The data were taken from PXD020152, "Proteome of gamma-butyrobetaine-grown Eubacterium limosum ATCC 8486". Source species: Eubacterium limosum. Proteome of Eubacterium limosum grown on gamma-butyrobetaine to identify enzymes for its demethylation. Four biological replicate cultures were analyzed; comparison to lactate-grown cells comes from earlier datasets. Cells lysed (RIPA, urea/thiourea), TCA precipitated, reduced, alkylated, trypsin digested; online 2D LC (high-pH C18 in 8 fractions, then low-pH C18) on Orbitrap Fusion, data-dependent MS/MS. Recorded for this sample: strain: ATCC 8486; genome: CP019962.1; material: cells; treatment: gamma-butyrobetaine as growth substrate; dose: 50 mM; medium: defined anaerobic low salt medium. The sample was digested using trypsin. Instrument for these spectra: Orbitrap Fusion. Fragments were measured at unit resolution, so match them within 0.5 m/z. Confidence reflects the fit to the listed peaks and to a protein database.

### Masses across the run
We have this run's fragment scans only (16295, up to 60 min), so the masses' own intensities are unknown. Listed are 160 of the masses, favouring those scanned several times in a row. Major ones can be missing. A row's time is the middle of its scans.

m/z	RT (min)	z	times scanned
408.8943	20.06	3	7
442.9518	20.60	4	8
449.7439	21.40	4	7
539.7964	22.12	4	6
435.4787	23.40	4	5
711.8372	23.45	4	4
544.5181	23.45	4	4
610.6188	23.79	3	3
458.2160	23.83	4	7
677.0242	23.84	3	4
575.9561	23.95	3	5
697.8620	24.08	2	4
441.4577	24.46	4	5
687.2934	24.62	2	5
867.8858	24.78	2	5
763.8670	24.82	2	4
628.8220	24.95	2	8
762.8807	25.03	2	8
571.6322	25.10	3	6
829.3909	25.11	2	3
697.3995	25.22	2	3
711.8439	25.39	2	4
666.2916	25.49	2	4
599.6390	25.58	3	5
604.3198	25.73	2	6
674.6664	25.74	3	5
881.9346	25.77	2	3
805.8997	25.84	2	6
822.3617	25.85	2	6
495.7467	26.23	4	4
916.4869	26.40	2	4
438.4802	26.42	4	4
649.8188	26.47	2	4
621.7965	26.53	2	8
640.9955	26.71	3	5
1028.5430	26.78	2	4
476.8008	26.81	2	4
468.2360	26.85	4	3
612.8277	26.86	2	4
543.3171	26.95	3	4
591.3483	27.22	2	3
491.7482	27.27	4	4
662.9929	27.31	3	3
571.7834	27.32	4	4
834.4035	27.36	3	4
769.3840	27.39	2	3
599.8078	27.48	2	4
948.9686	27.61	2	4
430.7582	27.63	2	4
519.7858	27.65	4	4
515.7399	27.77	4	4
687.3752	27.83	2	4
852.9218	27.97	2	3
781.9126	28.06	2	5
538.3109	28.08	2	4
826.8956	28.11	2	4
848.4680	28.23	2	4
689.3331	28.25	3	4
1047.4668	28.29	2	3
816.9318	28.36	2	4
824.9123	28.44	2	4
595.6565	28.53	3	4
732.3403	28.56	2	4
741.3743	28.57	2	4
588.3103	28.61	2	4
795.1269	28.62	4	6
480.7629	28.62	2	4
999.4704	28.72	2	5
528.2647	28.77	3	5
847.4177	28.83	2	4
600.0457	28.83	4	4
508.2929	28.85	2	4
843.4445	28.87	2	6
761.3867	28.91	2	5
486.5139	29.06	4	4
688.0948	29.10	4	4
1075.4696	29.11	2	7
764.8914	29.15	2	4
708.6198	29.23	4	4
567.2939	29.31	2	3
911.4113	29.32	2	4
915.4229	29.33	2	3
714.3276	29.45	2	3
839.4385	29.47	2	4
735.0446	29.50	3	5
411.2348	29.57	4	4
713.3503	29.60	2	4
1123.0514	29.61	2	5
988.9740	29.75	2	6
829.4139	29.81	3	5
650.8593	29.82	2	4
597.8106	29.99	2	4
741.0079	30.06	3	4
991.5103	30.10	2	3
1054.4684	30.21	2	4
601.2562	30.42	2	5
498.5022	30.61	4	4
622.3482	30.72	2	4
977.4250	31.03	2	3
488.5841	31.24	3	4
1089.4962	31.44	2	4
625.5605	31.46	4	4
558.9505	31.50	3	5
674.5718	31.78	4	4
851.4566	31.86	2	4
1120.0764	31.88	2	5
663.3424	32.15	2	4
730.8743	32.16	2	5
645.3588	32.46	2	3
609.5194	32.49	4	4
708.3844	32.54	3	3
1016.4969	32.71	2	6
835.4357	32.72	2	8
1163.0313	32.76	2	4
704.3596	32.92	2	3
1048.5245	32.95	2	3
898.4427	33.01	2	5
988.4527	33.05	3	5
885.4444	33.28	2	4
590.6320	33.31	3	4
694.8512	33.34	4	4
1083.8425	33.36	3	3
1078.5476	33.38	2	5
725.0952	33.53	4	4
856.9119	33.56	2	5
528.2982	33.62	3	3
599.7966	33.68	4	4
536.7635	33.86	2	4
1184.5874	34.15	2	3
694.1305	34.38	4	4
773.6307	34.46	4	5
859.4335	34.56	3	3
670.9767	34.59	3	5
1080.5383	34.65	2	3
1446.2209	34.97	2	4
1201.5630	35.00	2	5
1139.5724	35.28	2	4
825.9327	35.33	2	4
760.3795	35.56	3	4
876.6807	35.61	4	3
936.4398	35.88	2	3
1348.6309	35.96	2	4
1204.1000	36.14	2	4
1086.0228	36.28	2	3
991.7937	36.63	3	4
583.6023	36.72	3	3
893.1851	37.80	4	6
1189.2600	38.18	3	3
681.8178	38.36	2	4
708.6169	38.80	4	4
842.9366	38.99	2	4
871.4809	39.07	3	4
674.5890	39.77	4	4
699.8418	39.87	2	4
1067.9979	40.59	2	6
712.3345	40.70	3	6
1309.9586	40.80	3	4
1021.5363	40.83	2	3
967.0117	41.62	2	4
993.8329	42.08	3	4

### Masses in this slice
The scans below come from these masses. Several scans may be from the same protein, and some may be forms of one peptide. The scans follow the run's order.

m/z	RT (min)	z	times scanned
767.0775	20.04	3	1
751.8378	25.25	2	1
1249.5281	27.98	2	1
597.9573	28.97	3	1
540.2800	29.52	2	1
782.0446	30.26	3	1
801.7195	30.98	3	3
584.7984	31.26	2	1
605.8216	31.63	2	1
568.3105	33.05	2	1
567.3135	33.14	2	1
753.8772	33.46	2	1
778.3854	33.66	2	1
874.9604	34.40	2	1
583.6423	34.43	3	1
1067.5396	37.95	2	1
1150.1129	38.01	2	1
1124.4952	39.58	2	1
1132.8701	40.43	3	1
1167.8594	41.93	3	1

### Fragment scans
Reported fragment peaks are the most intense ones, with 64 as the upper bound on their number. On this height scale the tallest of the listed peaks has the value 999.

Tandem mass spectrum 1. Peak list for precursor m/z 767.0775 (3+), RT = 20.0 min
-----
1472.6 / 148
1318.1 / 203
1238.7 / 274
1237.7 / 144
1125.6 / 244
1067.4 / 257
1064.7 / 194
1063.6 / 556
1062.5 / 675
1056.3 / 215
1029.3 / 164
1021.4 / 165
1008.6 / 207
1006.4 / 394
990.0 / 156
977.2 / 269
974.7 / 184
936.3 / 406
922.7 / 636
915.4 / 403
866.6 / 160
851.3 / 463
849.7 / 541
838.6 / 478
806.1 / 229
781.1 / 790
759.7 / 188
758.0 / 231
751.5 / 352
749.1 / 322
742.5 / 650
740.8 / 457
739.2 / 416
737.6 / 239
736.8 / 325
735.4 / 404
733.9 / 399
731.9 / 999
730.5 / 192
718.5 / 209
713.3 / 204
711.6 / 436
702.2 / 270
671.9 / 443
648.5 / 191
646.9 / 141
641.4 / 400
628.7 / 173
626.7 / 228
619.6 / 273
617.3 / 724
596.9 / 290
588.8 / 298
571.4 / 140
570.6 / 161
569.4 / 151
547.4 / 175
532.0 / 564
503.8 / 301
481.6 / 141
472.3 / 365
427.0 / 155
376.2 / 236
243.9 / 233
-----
Ion assignments: y_5 = 547.4, y_10 = 1062.5, y_10^2 = 532.0, y_11^2 +I = 588.8, y_12^2 +G = 617.3, y_15^2 +GGD = 731.9, y_16^2 +V = 781.1, y_19^2 +IGI = 922.7, b_2 +DQ = 243.9, b_5 +IVI = 569.4, b_7 +GI = 739.2, b_8 +V = 838.6, b_11 +GGD = 1067.4, b_13 +GI = 1237.7, b_13^2 = 619.6, b_20^2 = 977.2, y_10 M+1 = 1063.6
Suggested sequence: DQIVIGIVGGDGIGPFITAEAEK, probability 0.99
Source protein: Isocitrate dehydrogenase (B2M23_14810, A0AAC9W3J3)

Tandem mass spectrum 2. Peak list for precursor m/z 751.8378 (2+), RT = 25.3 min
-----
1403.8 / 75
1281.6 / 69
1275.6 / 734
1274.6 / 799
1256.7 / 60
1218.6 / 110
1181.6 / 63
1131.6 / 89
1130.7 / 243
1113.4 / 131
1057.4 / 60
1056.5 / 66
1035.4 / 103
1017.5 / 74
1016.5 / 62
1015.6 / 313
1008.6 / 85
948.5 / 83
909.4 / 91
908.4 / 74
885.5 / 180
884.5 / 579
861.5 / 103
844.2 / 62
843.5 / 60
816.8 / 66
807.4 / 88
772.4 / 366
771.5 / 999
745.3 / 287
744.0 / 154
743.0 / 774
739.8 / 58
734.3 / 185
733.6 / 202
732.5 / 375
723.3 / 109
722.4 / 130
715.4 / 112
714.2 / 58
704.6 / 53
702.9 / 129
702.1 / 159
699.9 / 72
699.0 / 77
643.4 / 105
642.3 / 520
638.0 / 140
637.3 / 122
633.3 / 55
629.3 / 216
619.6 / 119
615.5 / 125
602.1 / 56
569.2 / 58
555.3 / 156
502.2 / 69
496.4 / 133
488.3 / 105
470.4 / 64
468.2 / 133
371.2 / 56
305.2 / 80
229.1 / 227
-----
Ion assignments: y_3 +TGK = 305.2, y_4 +Y = 468.2, y_5 +S = 555.3, y_6 +S = 642.3, y_7 +E = 771.5, y_8 +I = 884.5, y_9 +M = 1015.6, y_10 +D = 1130.7, y_12 +GS = 1274.6, y_12^2 = 638.0, y_13 +E = 1403.8, b_2 +VE = 229.1, b_5 +GSD = 488.3, b_7 +MI = 732.5, b_8 +E = 861.5, b_9 +S = 948.5, b_10 +S = 1035.4, y_12-H2O = 1256.7, b_7-H2O = 714.2, b_8-H2O = 843.5, b_10-H2O = 1017.5, b_12-H2O = 1281.6, prec-H2O^2 = 743.0, y_6 M+1 = 643.4, b_7 M+1 = 733.6, y_7 M+1 = 772.4, y_8 M+1 = 885.5, y_9 M+1 = 1016.5, y_10 M+1 = 1131.6, y_12 M+1 = 1275.6
Suggested sequence: VEGSDMIESSYTGK, probability 0.99
Source protein: UDP-N-acetylmuramate--L-alanine ligase (murC, A0AAC9QTG1)

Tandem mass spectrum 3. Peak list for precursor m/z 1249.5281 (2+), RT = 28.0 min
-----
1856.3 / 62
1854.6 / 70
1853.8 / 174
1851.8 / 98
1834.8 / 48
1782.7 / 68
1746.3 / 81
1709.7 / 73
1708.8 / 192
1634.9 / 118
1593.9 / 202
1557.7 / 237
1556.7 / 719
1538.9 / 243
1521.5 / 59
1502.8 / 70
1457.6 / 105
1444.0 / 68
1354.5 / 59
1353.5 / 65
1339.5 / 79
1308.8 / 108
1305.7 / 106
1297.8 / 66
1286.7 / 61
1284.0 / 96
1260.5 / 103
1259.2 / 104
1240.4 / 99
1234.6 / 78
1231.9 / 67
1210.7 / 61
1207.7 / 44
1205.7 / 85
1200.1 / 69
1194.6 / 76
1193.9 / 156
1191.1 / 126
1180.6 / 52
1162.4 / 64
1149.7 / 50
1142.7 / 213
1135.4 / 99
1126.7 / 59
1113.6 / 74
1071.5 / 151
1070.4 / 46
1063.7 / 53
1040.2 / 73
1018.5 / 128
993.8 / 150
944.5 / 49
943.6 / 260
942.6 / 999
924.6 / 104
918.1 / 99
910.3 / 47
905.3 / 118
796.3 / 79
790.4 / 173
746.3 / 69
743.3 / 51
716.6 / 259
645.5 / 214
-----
Ion assignments: y_5 = 645.5, y_6 +A = 716.6, y_8 +PE = 942.6, y_9 +E = 1071.5, y_10 +A = 1142.7, y_11 +Y = 1305.7, y_13 +QC[Carbamidomethyl] = 1593.9, y_14 +D = 1708.8, y_19^2 = 1135.4, b_7 = 790.4, b_8 +D = 905.3, b_13 = 1556.7, b_15 +PE = 1782.7, b_16 +A = 1853.8, y_8-H2O = 924.6, y_15-NH3 = 1851.8, b_11-NH3 = 1339.5, b_13-H2O = 1538.9, prec-H2O^2 = 1240.4, y_8 M+1 = 943.6, b_13 M+1 = 1557.7, y_14 M+1 = 1709.7, b_16 M+1 = 1854.6
Suggested sequence: IN[Deamidated]GC[Carbamidomethyl]LAC[Carbamidomethyl]DQC[Carbamidomethyl]YAEPEAPC[Carbamidomethyl]IQK, probability 0.85
Source protein: Flavodoxin family protein (PTZ04_06975, A0ABT5UM75)

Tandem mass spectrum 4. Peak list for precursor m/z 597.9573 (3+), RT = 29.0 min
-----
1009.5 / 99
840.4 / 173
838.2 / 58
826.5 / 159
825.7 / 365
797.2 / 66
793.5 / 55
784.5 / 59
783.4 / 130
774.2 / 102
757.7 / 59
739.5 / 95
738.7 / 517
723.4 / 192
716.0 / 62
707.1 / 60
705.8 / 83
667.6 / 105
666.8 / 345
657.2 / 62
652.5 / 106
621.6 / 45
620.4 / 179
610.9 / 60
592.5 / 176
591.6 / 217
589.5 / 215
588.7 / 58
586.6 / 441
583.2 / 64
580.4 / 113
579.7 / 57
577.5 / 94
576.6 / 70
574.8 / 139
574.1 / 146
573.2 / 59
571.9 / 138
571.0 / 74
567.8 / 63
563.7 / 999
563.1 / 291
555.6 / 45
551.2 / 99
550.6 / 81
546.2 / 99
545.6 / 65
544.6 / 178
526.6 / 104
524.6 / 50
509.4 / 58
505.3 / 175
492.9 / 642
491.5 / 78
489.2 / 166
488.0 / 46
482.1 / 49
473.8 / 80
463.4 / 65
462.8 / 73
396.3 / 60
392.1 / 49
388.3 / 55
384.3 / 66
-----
Ion assignments: y_4 = 489.2, y_5 +M = 620.4, y_6 +Y = 783.4, y_7 +G = 840.4, y_9^2 +HI = 546.2, y_11^2 +LE = 666.8, y_12^2 +L = 723.4, y_14^2 +GM[Oxidation] = 825.7, b_10 = 1009.5, b_10^2 = 505.3, b_11^2 +Y = 586.6, b_12^2 +M = 652.5, b_14^2 +NE = 774.2, y_6 M+1 = 784.5
Suggested sequence: AAGM[Oxidation]LLEHIGYMNEAR, probability 0.99
Source protein: Isocitrate dehydrogenase (B2M23_14810, A0AAC9W3J3)

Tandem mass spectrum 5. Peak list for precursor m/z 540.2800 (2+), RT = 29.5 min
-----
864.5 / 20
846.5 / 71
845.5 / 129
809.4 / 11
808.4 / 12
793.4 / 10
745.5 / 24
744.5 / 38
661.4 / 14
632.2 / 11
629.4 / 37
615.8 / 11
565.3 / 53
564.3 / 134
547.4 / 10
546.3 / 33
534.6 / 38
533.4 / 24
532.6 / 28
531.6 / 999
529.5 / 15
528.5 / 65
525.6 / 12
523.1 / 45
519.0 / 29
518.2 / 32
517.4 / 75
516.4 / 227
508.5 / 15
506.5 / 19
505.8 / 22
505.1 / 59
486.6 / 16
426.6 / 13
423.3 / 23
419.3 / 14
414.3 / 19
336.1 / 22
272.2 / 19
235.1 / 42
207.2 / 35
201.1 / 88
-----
Ion assignments: y_2 +PR = 272.2, y_3 +F = 419.3, y_4 +P = 516.4, y_5 +L = 629.4, y_6 +D = 744.5, y_7 +T = 845.5, b_2 +AY = 235.1, b_3 +T = 336.1, b_5 +DL = 564.3, y_3-H2O^2 = 201.1, b_5-H2O = 546.3, a_2 = 207.2, prec-H2O^2 = 531.6, y_4 M+1 = 517.4, b_5-H2O M+1 = 547.4, b_5 M+1 = 565.3, y_6 M+1 = 745.5, y_7 M+1 = 846.5
Suggested sequence: AYTDLPFPR, probability 0.99
Source protein: DNA repair exonuclease (PTZ04_11285, A0ABT5UPH1)

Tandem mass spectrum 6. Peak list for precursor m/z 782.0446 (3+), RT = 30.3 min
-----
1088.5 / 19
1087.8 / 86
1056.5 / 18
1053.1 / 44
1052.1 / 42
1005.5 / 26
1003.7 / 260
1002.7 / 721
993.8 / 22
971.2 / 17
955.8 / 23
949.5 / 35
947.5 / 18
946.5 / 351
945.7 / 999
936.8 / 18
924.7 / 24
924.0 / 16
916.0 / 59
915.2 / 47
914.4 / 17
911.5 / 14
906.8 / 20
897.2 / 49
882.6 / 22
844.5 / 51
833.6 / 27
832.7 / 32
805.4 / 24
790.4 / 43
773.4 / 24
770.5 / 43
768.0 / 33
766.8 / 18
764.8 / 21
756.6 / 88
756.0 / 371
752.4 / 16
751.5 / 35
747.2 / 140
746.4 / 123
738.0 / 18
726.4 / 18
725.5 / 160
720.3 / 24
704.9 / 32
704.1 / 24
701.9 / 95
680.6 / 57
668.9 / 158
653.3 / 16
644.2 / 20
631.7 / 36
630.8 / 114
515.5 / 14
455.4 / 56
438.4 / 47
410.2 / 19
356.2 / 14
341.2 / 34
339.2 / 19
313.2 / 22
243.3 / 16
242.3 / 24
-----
Ion assignments: y_7 = 805.4, y_15^2 = 897.2, y_16^2 +P = 945.7, y_16^3 = 630.8, y_17^2 +N = 1002.7, y_17^3 = 668.9, y_18^2 +V = 1052.1, y_18^3 = 701.9, y_19^2 +A = 1087.8, y_19^3 = 725.5, b_3 +GIA = 242.3, b_4 +V = 341.2, b_5 +N = 455.4, b_14^2 = 770.5, b_13-H2O^2 = 704.9
Suggested sequence: GIAVNPEC[Carbamidomethyl]NNILMLHGDAYSR, probability 0.99
Source protein: DNA repair exonuclease (PTZ04_11285, A0ABT5UPH1)

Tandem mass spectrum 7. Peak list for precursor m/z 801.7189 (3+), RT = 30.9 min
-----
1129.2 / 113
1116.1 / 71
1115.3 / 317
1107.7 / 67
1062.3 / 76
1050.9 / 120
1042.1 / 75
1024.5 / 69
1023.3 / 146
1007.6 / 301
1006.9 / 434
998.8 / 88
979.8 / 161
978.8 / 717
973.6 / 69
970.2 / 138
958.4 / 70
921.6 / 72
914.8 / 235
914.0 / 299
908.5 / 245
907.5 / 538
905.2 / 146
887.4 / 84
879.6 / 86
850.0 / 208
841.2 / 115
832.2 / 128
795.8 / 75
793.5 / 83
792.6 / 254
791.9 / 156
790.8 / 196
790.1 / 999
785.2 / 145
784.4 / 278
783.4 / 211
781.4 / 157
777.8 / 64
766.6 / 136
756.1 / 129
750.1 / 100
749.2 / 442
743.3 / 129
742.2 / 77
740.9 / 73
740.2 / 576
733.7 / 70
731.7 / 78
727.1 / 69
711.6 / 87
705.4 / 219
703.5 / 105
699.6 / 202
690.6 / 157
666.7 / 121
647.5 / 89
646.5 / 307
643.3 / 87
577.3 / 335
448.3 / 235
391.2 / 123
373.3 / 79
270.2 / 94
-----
Ion assignments: y_3 +SER = 391.2, y_4 +G = 448.3, y_5 +E = 577.3, y_6 +Q = 705.4, y_8 +TT = 907.5, y_10 +TV = 1107.7, y_13^2 +IDF = 742.2, b_9 = 921.6, b_13^2 = 699.6, b_14^2 +V = 749.2, b_16^2 +TT = 850.0, b_17^2 +Q = 914.0, b_18^2 +E = 978.8, b_19^2 +G = 1006.9, b_20^2 +S = 1050.9, b_21^2 +E = 1115.3, y_3-H2O = 373.3, b_13-H2O^2 = 690.6, b_14-H2O^2 = 740.2, b_17-H2O^2 = 905.2, prec-H2O^3 = 795.8, y_8 M+1 = 908.5
Suggested sequence: GVHVNDDLAIDFTVTTQEGSER, probability 0.99
Source protein: Isocitrate dehydrogenase (B2M23_14810, A0AAC9W3J3)

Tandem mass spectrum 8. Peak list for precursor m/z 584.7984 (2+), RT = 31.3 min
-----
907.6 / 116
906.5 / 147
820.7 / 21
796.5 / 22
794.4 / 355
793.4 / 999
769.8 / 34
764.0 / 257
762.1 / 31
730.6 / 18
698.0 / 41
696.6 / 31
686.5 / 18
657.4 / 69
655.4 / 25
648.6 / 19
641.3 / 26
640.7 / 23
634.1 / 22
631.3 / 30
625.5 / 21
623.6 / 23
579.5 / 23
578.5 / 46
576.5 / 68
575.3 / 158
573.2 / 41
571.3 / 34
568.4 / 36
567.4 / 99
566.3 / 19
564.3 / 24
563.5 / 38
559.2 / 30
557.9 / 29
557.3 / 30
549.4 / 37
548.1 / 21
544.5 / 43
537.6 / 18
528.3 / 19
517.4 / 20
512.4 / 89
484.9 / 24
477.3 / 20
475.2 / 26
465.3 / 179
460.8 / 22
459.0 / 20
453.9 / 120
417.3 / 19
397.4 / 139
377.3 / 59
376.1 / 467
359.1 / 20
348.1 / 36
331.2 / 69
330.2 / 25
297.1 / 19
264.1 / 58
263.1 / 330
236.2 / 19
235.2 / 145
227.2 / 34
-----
Ion assignments: y_4 = 512.4, y_5 +I = 625.5, y_7 +PA = 793.4, y_8 +L = 906.5, y_8^2 = 453.9, b_2 +DF = 263.1, b_3 +L = 376.1, b_6 +PAI = 657.4, a_2 = 235.2, y_3 or y_7^2 = 397.4, b_3 M+1 = 377.3, y_7 M+1 = 794.4
Suggested sequence: DFLPAIDSYK, probability 0.99
Source protein: Flavodoxin family protein (PTZ04_06975, A0ABT5UM75)

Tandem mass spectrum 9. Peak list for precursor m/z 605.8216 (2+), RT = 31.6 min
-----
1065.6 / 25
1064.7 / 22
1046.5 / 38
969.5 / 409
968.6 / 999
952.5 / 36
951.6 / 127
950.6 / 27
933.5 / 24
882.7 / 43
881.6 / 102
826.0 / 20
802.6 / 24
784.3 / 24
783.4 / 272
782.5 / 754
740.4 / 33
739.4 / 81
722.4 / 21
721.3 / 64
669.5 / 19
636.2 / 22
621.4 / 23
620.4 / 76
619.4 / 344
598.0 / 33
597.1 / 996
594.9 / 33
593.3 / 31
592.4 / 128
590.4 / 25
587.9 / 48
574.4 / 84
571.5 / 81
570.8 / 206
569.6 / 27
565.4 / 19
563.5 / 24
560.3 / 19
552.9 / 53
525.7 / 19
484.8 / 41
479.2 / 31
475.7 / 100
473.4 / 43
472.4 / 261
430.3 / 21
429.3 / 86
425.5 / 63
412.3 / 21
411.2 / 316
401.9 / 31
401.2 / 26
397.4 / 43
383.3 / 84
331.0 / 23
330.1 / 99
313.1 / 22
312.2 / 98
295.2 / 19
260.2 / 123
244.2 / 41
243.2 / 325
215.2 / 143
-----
Ion assignments: y_2 +LK = 260.2, y_4 +PD = 472.4, y_5 +F = 619.4, y_6 +Y = 782.5, y_7 +V = 881.6, y_8 +S = 968.6, y_8^2 = 484.8, b_2 +LE = 243.2, b_3 +S = 330.1, b_4 +V = 429.3, b_5 +Y = 592.4, b_6 +F = 739.4, b_9 +PDL = 1064.7, y_8-H2O = 950.6, b_3-H2O = 312.2, b_4-H2O = 411.2, b_5-H2O = 574.4, b_6-H2O = 721.3, b_8-H2O = 933.5, b_9-H2O = 1046.5, a_2 = 215.2, b_8 or y_8-NH3 = 951.6, prec-H2O^2 = 597.1, b_4-H2O M+1 = 412.3, b_4 M+1 = 430.3, y_4 M+1 = 473.4, b_5 M+1 = 593.3, y_5 M+1 = 620.4, b_6-H2O M+1 = 722.4, b_6 M+1 = 740.4, y_6 M+1 = 783.4, y_7 M+1 = 882.7, y_8 M+1 = 969.5
Suggested sequence: LESVYFPDLK, probability 0.99
Source protein: DNA repair exonuclease (PTZ04_11285, A0ABT5UPH1)

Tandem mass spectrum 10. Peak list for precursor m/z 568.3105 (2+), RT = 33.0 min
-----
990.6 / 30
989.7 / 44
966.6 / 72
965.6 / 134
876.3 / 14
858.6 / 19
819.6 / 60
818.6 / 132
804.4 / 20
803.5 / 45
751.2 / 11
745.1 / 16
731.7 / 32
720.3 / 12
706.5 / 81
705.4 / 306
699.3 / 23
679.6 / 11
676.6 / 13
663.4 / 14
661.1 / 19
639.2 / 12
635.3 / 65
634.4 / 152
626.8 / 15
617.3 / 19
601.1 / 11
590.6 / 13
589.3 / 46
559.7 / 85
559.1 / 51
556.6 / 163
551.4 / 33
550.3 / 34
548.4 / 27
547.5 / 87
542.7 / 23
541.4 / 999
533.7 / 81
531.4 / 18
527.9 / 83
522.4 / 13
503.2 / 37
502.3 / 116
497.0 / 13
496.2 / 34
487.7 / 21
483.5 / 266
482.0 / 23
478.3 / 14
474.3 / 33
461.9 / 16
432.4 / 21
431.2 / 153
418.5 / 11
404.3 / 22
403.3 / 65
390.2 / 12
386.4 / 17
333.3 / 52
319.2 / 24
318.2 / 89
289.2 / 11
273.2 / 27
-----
Ion assignments: y_2 +WK = 333.3, y_4 +DV = 547.5, y_5 +S = 634.4, y_6 +A = 705.4, y_7 +I = 818.6, y_8 +F = 965.6, y_8^2 = 483.5, b_3 +GIF = 318.2, b_4 +I = 431.2, b_5 +A = 502.3, b_6 +S = 589.3, b_8 +DV = 803.5, b_9 +W = 989.7, a_4 = 403.3, prec-H2O^2 = 559.7, b_5 M+1 = 503.2, y_4 M+1 = 548.4, y_5 M+1 = 635.3, y_6 M+1 = 706.5, b_8 M+1 = 804.4, y_7 M+1 = 819.6, y_8 M+1 = 966.6, b_9 M+1 = 990.6
Suggested sequence: GIFIASDVWK, probability 0.99
Source protein: Flavodoxin family protein (PTZ04_06975, A0ABT5UM75)

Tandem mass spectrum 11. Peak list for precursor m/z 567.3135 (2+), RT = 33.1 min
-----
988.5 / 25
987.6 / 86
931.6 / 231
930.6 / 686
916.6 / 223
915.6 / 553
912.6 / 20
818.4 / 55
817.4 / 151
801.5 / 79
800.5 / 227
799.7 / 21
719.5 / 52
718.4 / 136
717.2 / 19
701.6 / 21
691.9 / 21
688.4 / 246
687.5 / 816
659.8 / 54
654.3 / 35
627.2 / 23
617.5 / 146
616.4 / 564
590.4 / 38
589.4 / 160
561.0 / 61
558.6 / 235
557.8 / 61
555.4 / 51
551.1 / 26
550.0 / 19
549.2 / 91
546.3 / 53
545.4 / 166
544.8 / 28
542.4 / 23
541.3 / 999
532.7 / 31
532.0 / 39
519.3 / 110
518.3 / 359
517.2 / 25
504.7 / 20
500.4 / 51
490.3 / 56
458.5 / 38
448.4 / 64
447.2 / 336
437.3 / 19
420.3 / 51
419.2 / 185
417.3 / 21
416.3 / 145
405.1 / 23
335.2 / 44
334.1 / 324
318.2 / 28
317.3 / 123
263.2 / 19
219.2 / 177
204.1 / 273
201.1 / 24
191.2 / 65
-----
Ion assignments: y_2 +GK = 204.1, y_3 +L = 317.3, y_4 +V = 416.3, y_5 +E = 545.4, y_6 +A = 616.4, y_7 +A = 687.5, y_8 +I = 800.5, y_9 +D = 915.6, y_9^2 = 458.5, y_10^2 +F = 532.0, b_2 +AF = 219.2, b_3 +D = 334.1, b_4 +I = 447.2, b_5 +A = 518.3, b_6 +A = 589.4, b_7 +E = 718.4, b_8 +V = 817.4, b_9 +L = 930.6, b_10 +G = 987.6, b_2-H2O = 201.1, b_5-H2O = 500.4, b_9-H2O = 912.6, a_2 = 191.2, a_4 = 419.2, a_5 = 490.3, prec-H2O^2 = 558.6, y_4 M+1 = 417.3, b_4 M+1 = 448.4, b_5 M+1 = 519.3, y_5 M+1 = 546.3, b_6 M+1 = 590.4, y_6 M+1 = 617.5, y_7 M+1 = 688.4, b_7 M+1 = 719.5, y_8 M+1 = 801.5, b_8 M+1 = 818.4, y_9 M+1 = 916.6, b_9 M+1 = 931.6, b_10 M+1 = 988.5
Suggested sequence: AFDIAAEVLGK, probability 0.99
Source protein: HicB-like antitoxin of toxin-antitoxin system domain-containing protein (B2M23_12690, A0AAC9QVF1)

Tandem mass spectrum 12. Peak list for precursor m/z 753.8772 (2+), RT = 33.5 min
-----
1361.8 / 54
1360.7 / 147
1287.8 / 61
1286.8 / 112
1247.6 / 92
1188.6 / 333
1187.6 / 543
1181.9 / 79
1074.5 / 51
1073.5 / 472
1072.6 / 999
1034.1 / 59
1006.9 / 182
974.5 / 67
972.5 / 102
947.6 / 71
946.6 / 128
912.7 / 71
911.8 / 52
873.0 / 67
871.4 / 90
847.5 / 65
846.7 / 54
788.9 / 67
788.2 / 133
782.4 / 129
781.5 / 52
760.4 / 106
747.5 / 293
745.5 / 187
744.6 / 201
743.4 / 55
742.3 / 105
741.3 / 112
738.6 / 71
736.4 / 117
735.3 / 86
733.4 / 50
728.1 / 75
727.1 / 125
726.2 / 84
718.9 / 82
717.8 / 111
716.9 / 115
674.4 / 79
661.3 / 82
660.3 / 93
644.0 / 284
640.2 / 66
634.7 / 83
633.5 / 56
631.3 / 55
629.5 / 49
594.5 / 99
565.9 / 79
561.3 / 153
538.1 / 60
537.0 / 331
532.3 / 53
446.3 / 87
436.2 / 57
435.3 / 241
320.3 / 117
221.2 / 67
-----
Ion assignments: y_3 +WLK = 446.3, y_4 +D = 561.3, y_6 +SV = 747.5, y_7 +V = 846.7, y_9 +PE = 1072.6, y_9^2 = 537.0, y_10 +D = 1187.6, y_10^2 = 594.5, y_11 +V = 1286.8, y_11^2 = 644.0, b_2 +GY = 221.2, b_3 +V = 320.3, b_4 +D = 435.3, b_5 +P = 532.3, b_7 +EV = 760.4, b_8 +S = 847.5, b_9 +V = 946.6, b_11 +DW = 1247.6, b_12 +L = 1360.7, a_6 = 633.5, b_4 M+1 = 436.2, b_9 M+1 = 947.6, y_9 M+1 = 1073.5, y_10 M+1 = 1188.6, y_11 M+1 = 1287.8, b_12 M+1 = 1361.8
Suggested sequence: GYVDPEVSVDWLK, probability 0.99
Source protein: DNA repair exonuclease (PTZ04_11285, A0ABT5UPH1)

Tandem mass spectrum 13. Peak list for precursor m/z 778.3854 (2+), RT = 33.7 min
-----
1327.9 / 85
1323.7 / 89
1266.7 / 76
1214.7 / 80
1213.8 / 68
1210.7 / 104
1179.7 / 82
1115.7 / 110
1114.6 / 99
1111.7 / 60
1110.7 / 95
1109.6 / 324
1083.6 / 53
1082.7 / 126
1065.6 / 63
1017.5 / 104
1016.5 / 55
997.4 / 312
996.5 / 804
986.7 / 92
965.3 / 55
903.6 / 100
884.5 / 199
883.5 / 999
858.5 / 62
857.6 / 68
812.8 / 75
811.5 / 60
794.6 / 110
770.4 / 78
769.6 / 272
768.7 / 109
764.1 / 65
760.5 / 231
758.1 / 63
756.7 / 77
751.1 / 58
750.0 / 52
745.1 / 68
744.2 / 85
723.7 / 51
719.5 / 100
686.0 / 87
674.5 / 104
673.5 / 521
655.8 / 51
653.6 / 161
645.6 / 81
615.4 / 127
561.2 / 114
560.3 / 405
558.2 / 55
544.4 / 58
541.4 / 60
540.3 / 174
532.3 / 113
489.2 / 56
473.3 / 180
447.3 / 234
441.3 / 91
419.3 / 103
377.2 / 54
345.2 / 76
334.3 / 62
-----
Ion assignments: y_3 +SDR = 377.2, y_4 +Y = 540.3, y_5 +I = 653.6, y_7 +N[Deamidated]D = 883.5, y_8 +L = 996.5, y_9 +I = 1109.6, b_3 +ADF = 334.3, b_4 +I = 447.3, b_5 +I = 560.3, b_6 +L = 673.5, b_8 +N[Deamidated]D = 903.6, b_9 +I = 1016.5, b_10 +Y = 1179.7, b_11 +S = 1266.7, a_4 = 419.3, a_5 = 532.3, a_7 = 760.5, prec-H2O^2 = 769.6, y_4 M+1 = 541.4, b_5 M+1 = 561.2, b_6 M+1 = 674.5, y_7 M+1 = 884.5, y_8 M+1 = 997.4, y_9 M+1 = 1110.7
Suggested sequence: ADFIILN[Deamidated]DIYSDR, probability 0.90
Source protein: UDP-N-acetylmuramate--L-alanine ligase (murC, A0AAC9QTG1)

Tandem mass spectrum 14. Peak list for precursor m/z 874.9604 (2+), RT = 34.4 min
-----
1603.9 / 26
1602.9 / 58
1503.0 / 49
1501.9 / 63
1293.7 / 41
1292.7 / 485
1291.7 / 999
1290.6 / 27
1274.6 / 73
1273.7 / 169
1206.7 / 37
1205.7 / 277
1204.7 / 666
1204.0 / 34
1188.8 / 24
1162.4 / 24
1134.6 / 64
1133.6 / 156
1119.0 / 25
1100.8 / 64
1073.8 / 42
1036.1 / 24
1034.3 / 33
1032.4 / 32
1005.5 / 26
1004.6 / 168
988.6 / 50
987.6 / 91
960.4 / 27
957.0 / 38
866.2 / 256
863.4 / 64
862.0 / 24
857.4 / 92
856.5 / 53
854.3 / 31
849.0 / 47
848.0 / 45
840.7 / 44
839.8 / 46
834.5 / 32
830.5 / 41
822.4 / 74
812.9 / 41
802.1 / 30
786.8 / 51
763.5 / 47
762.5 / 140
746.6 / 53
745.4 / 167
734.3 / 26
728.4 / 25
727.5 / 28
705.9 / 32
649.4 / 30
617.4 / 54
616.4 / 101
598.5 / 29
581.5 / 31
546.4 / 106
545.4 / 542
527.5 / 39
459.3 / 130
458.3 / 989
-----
Ion assignments: y_4 = 458.3, y_5 +S = 545.4, y_6 +A = 616.4, y_9 +LEE = 987.6, y_10 +L = 1100.8, b_5 = 649.4, b_6 +L = 762.5, b_8 +LE = 1004.6, b_9 +E = 1133.6, b_10 +A = 1204.7, b_11 +S = 1291.7, b_13 +PI = 1501.9, b_14 +T = 1602.9, y_5-H2O = 527.5, y_6-H2O = 598.5, y_7-H2O = 727.5, y_8-H2O = 856.5, b_11-H2O = 1273.7, b_6-NH3 or y_7 = 745.4, y_8-NH3 or b_7-H2O = 857.4, prec-H2O^2 = 866.2, y_4 M+1 = 459.3, y_5 M+1 = 546.4, y_6 M+1 = 617.4, b_6 M+1 = 763.5, y_9 M+1 = 988.6, b_8 M+1 = 1005.5, b_9 M+1 = 1134.6, b_10 M+1 = 1205.7, b_11 M+1 = 1292.7, b_13 M+1 = 1503.0, b_14 M+1 = 1603.9
Suggested sequence: FIQEMLLEEASPITK, probability 0.99
Source protein: DNA repair exonuclease (PTZ04_11285, A0ABT5UPH1)

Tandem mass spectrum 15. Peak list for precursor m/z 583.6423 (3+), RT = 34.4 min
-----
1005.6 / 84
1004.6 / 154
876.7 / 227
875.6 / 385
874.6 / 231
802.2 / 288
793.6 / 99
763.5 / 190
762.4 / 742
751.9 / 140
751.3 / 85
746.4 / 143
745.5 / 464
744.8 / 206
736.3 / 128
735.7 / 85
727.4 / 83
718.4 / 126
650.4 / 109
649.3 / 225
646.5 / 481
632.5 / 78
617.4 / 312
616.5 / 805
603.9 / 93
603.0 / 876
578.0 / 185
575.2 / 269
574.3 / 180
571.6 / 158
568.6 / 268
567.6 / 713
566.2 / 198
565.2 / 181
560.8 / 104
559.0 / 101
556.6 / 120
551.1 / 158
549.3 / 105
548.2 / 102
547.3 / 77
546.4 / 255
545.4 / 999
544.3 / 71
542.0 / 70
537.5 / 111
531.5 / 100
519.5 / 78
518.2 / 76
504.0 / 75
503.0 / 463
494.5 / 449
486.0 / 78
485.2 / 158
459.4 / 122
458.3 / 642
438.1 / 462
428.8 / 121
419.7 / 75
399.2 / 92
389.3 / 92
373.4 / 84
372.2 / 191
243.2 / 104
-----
The same neutral mass as scan 14, at another charge and at about the same time. Shared peaks include that scan's b_5, b_6, b_8, y_4, y_5 and y_6.
Ion assignments: y_4 = 458.3, y_5 +S = 545.4, y_6 +A = 616.5, y_7 +E = 745.5, y_8 +E = 874.6, y_8^2 = 438.1, y_9^2 +L = 494.5, y_10^2 +L = 551.1, y_13^2 +QEM = 744.8, b_3 +FIQ = 389.3, b_4 +E = 518.2, b_5 +M = 649.3, b_6 +L = 762.4, b_7 +L = 875.6, b_8 +E = 1004.6, b_8^2 = 503.0, b_9^2 +E = 567.6, b_10^2 +A = 603.0, b_11^2 +S = 646.5, b_13^2 +PI = 751.3, b_14^2 +T = 802.2, y_10-H2O^2 = 542.0, b_2-H2O = 243.2, b_3-NH3 = 372.2, b_5-NH3 = 632.5, prec-H2O^3 = 578.0, y_4 M+1 = 459.4, y_5 M+1 = 546.4, y_6 M+1 = 617.4, b_5 M+1 = 650.4, y_7 M+1 = 746.4, b_6 M+1 = 763.5, b_7 M+1 = 876.7, b_8 M+1 = 1005.6
Suggested sequence: FIQEMLLEEASPITK, probability 0.99
Source protein: DNA repair exonuclease (PTZ04_11285, A0ABT5UPH1)

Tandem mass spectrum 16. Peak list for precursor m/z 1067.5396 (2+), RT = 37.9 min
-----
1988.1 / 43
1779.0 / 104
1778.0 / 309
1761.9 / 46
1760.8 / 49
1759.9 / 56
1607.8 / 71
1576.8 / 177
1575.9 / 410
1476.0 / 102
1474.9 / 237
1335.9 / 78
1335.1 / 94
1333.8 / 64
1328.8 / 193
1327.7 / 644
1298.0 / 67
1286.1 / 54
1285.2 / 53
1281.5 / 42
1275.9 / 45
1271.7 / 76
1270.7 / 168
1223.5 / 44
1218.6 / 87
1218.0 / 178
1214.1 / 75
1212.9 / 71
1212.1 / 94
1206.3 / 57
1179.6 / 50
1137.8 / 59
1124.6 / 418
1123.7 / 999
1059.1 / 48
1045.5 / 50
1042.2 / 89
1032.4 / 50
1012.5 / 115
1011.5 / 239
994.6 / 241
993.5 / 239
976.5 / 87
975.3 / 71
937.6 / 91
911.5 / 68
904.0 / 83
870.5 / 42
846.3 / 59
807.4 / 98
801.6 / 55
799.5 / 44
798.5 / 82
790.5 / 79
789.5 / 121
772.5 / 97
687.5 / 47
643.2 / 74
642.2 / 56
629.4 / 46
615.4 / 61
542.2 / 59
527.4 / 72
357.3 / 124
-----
Ion assignments: y_3 +PIK = 357.3, y_5 +GI = 527.4, y_8 +GVD = 798.5, y_9 +L = 911.5, y_11 +PD = 1123.7, y_12 +F = 1270.7, y_13 +G = 1327.7, y_14 +F = 1474.9, y_15 +T = 1575.9, b_7 = 807.4, b_9 +GF = 1011.5, b_11 +PD = 1223.5, b_15 = 1607.8, b_17 +GI = 1778.0, b_19 +PI = 1988.1, b_5-NH3 = 542.2, b_6-H2O = 642.2, b_6-NH3 = 643.2, b_7-H2O = 789.5, b_8-H2O = 846.3, b_9-H2O = 993.5, b_9-NH3 = 994.6, b_17-H2O = 1759.9, y_8 M+1 = 799.5, b_9 M+1 = 1012.5, y_11 M+1 = 1124.6, y_12 M+1 = 1271.7, y_13 M+1 = 1328.8, y_14 M+1 = 1476.0, y_15 M+1 = 1576.8, b_17 M+1 = 1779.0
Suggested sequence: SEDNITFGFPDLGVDGIPIK, probability 0.99
Source protein: HicB-like antitoxin of toxin-antitoxin system domain-containing protein (B2M23_12690, A0AAC9QVF1)

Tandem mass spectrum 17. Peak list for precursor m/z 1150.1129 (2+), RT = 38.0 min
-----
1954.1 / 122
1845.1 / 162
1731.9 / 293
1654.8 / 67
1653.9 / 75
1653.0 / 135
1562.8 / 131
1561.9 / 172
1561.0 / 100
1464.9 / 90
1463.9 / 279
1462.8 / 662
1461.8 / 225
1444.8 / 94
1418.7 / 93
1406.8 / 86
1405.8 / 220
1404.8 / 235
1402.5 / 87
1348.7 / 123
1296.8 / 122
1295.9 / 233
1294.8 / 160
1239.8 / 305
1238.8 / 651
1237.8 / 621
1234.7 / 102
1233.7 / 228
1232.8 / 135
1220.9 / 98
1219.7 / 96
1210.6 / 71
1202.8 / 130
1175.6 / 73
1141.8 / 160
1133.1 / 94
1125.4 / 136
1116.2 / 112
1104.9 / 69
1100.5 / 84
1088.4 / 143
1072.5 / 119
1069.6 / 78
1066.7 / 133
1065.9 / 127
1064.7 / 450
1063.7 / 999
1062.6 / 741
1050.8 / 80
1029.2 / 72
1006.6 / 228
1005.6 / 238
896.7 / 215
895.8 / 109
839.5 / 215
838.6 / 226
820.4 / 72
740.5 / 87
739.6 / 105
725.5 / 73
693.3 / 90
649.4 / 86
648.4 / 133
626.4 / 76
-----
The same neutral mass as scan 1, at another charge, but 18 min later. Recurring here: scan 1's b_7, b_8, b_13 and y_10.
Ion assignments: y_6 = 648.4, y_9 +PFI = 1005.6, y_10 +G = 1062.6, y_11 +I = 1175.6, y_12 +G = 1232.8, y_14 +GD = 1404.8, y_15 +G = 1461.8, y_16 +V = 1561.0, b_6 = 626.4, b_7 +I = 739.6, b_8 +V = 838.6, b_13 = 1237.8, b_14 +G = 1294.8, y_15-NH3 = 1444.8, b_8-H2O = 820.4, b_13-H2O = 1219.7, y_14 M+1 = 1405.8
Suggested sequence: DQIVIGIVGGDGIGPFITAEAEK, probability 0.90
Source protein: Isocitrate dehydrogenase (B2M23_14810, A0AAC9W3J3)

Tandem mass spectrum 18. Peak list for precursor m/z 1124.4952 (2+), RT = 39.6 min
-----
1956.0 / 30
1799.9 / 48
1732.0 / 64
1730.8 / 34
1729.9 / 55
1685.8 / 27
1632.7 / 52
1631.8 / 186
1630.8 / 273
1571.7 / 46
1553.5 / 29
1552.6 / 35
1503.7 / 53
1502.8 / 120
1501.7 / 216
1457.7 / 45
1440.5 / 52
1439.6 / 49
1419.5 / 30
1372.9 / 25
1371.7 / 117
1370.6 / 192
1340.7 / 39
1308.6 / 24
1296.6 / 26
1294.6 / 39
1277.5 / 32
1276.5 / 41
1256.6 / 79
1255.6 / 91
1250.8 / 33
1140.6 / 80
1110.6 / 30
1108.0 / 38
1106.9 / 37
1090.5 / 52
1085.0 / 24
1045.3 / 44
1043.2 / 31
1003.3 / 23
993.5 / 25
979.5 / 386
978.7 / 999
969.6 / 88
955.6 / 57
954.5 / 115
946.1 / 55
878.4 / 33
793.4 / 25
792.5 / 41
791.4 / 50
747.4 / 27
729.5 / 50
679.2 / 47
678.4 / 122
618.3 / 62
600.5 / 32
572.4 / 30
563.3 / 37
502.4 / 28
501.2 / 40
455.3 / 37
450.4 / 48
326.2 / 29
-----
Ion assignments: y_4 = 450.4, y_5 +I = 563.3, y_6 +D = 678.4, y_7 +I = 791.4, y_8 +Y = 954.5, y_9 +W = 1140.6, y_10 +D = 1255.6, y_11 +D = 1370.6, y_12 +M = 1501.7, y_13 +E = 1630.8, y_14 +V = 1729.9, y_16 +PE = 1956.0, y_16^2 = 978.7, b_5 = 618.3, b_6 +E = 747.4, b_7 +M = 878.4, b_8 +D = 993.5, b_10 +DW = 1294.6, b_11 +Y = 1457.7, b_13 +ID = 1685.8, y_16-H2O^2 = 969.6, b_4-H2O = 501.2, b_9-H2O = 1090.5, b_10-H2O = 1276.5, b_11-H2O = 1439.6, b_11-NH3 = 1440.5, b_12-H2O = 1552.6, y_6 M+1 = 679.2, y_8 M+1 = 955.6, y_10 M+1 = 1256.6, b_10-H2O M+1 = 1277.5, y_11 M+1 = 1371.7, y_12 M+1 = 1502.8, b_12-H2O M+1 = 1553.5, y_13 M+1 = 1631.8, y_14 M+1 = 1730.8
Suggested sequence: EYPEVEMDDWYIDIMTAK, probability 0.99
Source protein: Isocitrate dehydrogenase (B2M23_14810, A0AAC9W3J3)

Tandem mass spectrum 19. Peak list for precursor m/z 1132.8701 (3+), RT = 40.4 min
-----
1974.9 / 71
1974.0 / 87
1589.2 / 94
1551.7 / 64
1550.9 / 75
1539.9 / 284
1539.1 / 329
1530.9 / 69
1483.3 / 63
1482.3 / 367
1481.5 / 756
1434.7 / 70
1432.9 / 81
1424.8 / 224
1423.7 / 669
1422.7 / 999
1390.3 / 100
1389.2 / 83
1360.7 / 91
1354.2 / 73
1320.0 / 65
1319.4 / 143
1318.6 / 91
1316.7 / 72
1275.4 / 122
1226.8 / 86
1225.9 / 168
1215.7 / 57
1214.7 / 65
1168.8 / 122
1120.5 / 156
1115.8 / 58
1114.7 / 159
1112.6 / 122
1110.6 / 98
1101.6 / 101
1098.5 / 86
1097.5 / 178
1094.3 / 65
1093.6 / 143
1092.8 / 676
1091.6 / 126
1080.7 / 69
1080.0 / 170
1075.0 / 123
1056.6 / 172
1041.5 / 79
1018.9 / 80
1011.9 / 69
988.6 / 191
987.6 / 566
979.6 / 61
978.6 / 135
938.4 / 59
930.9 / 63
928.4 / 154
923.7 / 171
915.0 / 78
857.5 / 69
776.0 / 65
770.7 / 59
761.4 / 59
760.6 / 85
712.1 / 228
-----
Against scan 12, the neutral mass is about 1889.85 Da heavier. Shared peaks include scan 12's b_7 and b_12. Moved by the same mass, divided by the ion's charge: that scan's y_9^2 to 1481.5 (y_24^2 here), y_10^2 to 1539.1 (y_25^2 here), y_11^2 to 1589.2 (y_26^2 here).
Ion assignments: y_7 = 928.4, y_8 +Y = 1091.6, y_11 +PSF = 1422.7, y_11^2 = 712.1, y_16^2 = 1018.9, y_18^2 +WL = 1168.8, y_21^2 +SVD = 1319.4, y_24^2 +PEV = 1481.5, y_25^2 +D = 1539.1, y_26^2 +V = 1589.2, b_7 = 760.6, b_12 = 1360.7, b_16^2 = 923.7, b_19^2 +Q[Deamidated]PS = 1080.0, b_22^2 +FYY = 1316.7, b_23^2 +F = 1390.3, y_19^2 or b_21-H2O^2 = 1225.9, y_11 M+1 = 1423.7
Suggested sequence: GYVDPEVSVDWLKDELQ[Deamidated]PSFYYFELNDK, probability 0.75; or GYVDPEVSVDWLKDELQPSFYYFELNDK as its M+1 isotope, probability 0.10
Source protein: DNA repair exonuclease (PTZ04_11285, A0ABT5UPH1)

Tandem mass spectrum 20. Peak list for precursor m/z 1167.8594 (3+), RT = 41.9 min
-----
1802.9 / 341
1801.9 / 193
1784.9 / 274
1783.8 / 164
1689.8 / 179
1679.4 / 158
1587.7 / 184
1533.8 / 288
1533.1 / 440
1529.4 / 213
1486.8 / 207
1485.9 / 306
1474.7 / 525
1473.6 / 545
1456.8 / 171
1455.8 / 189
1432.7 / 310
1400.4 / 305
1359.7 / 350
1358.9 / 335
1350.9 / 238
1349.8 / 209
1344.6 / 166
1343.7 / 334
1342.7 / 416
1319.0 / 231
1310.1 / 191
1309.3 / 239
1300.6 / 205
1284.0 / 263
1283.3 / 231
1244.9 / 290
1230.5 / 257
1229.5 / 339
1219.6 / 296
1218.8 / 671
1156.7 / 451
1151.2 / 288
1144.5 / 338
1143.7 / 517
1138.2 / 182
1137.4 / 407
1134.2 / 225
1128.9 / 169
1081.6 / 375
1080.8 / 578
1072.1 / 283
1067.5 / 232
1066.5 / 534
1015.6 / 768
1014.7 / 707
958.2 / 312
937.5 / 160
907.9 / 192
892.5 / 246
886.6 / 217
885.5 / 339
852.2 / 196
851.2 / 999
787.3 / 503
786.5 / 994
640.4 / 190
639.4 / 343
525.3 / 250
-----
Ion assignments: y_4 = 525.3, y_5 +N = 639.4, y_6 +F = 786.5, y_7 +V = 885.5, y_8 +E = 1014.7, y_9 +E = 1143.7, y_12 +DNL = 1485.9, y_14^2 +SQ = 851.2, y_15^2 +L = 907.9, y_16^2 +T = 958.2, y_18^2 +MN = 1080.8, y_19^2 +L = 1137.4, y_20^2 +Y = 1218.8, y_21^2 +E = 1283.3, y_22^2 +A = 1319.0, y_23^2 +Y = 1400.4, b_10 = 937.5, b_11 +E = 1066.5, b_12 +Y = 1229.5, b_13 +L = 1342.7, b_14 +M = 1473.6, b_15 +N = 1587.7, b_17 +TL = 1801.9, b_23^2 = 1244.9, b_24^2 +E = 1309.3, b_25^2 +V = 1358.9, b_28^2 +FNS = 1533.1, b_17-NH3 = 1784.9, b_17-H2O^2 = 892.5, b_25-H2O^2 = 1349.8, b_14-H2O or y_24-H2O^2 = 1455.8, y_5 M+1 = 640.4, y_6 M+1 = 787.3, y_7 M+1 = 886.6, b_11 M+1 = 1067.5, y_9 M+1 = 1144.5, b_12 M+1 = 1230.5, b_13 M+1 = 1343.7, b_14 M+1 = 1474.7, y_12 M+1 = 1486.8
Suggested sequence: DTGATGAEYAEYLMNTLSQDNLEEVFNSYQK, probability 0.99
Source protein: Isocitrate dehydrogenase (B2M23_14810, A0AAC9W3J3)

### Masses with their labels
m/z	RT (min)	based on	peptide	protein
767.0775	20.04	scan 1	DQIVIGIVGGDGIGPFITAEAEK	Isocitrate dehydrogenase (A0AAC9W3J3)
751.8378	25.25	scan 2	VEGSDMIESSYTGK	murC
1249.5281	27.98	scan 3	IN[Deamidated]GC[Carbamidomethyl]LAC[Carbamidomethyl]DQC[Carbamidomethyl]YAEPEAPC[Carbamidomethyl]IQK	Flavodoxin family protein (A0ABT5UM75)
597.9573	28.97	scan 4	AAGM[Oxidation]LLEHIGYMNEAR	Isocitrate dehydrogenase (A0AAC9W3J3)
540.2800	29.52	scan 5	AYTDLPFPR	DNA repair exonuclease (A0ABT5UPH1)
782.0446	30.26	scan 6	GIAVNPEC[Carbamidomethyl]NNILMLHGDAYSR	DNA repair exonuclease (A0ABT5UPH1)
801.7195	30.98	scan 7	GVHVNDDLAIDFTVTTQEGSER	Isocitrate dehydrogenase (A0AAC9W3J3)
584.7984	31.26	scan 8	DFLPAIDSYK	Flavodoxin family protein (A0ABT5UM75)
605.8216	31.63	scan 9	LESVYFPDLK	DNA repair exonuclease (A0ABT5UPH1)
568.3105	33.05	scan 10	GIFIASDVWK	Flavodoxin family protein (A0ABT5UM75)
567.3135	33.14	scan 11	AFDIAAEVLGK	HicB-like antitoxin of toxin-antitoxin system domain-containing protein (A0AAC9QVF1)
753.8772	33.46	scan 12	GYVDPEVSVDWLK	DNA repair exonuclease (A0ABT5UPH1)
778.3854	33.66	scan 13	ADFIILN[Deamidated]DIYSDR	murC
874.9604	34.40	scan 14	FIQEMLLEEASPITK	DNA repair exonuclease (A0ABT5UPH1)
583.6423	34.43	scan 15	FIQEMLLEEASPITK	DNA repair exonuclease (A0ABT5UPH1)
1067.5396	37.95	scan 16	SEDNITFGFPDLGVDGIPIK	HicB-like antitoxin of toxin-antitoxin system domain-containing protein (A0AAC9QVF1)
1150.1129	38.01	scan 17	DQIVIGIVGGDGIGPFITAEAEK	Isocitrate dehydrogenase (A0AAC9W3J3)
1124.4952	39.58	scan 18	EYPEVEMDDWYIDIMTAK	Isocitrate dehydrogenase (A0AAC9W3J3)
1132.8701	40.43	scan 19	GYVDPEVSVDWLKDELQ[Deamidated]PSFYYFELNDK (uncertain)	DNA repair exonuclease (A0ABT5UPH1)
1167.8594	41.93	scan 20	DTGATGAEYAEYLMNTLSQDNLEEVFNSYQK	Isocitrate dehydrogenase (A0AAC9W3J3)

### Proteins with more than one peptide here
- Scans 1, 4, 7, 17, 18 and 20: 5 peptides of Isocitrate dehydrogenase (B2M23_14810, A0AAC9W3J3). These scans cover residues 43-65, 177-198, 241-258, 334-349 and 371-401 of its 401 residues.
- Scans 2 and 13: 2 peptides of UDP-N-acetylmuramate--L-alanine ligase (murC, A0AAC9QTG1). These scans cover residues 40-53 and 388-400 of its 471 residues.
- Scans 3, 8 and 10: 3 peptides of Flavodoxin family protein (PTZ04_06975, A0ABT5UM75). These scans cover residues 44-64, 132-141 and 153-162 of its 182 residues.
- Scans 5, 6, 9, 12, 14, 15 and 19: 6 peptides of DNA repair exonuclease (PTZ04_11285, A0ABT5UPH1). These scans cover residues 118-127, 139-168, 282-309 and 332-346 of its 363 residues.
- Scans 11 and 16: 2 peptides of HicB-like antitoxin of toxin-antitoxin system domain-containing protein (B2M23_12690, A0AAC9QVF1). These scans cover residues 19-38 and 45-55 of its 92 residues.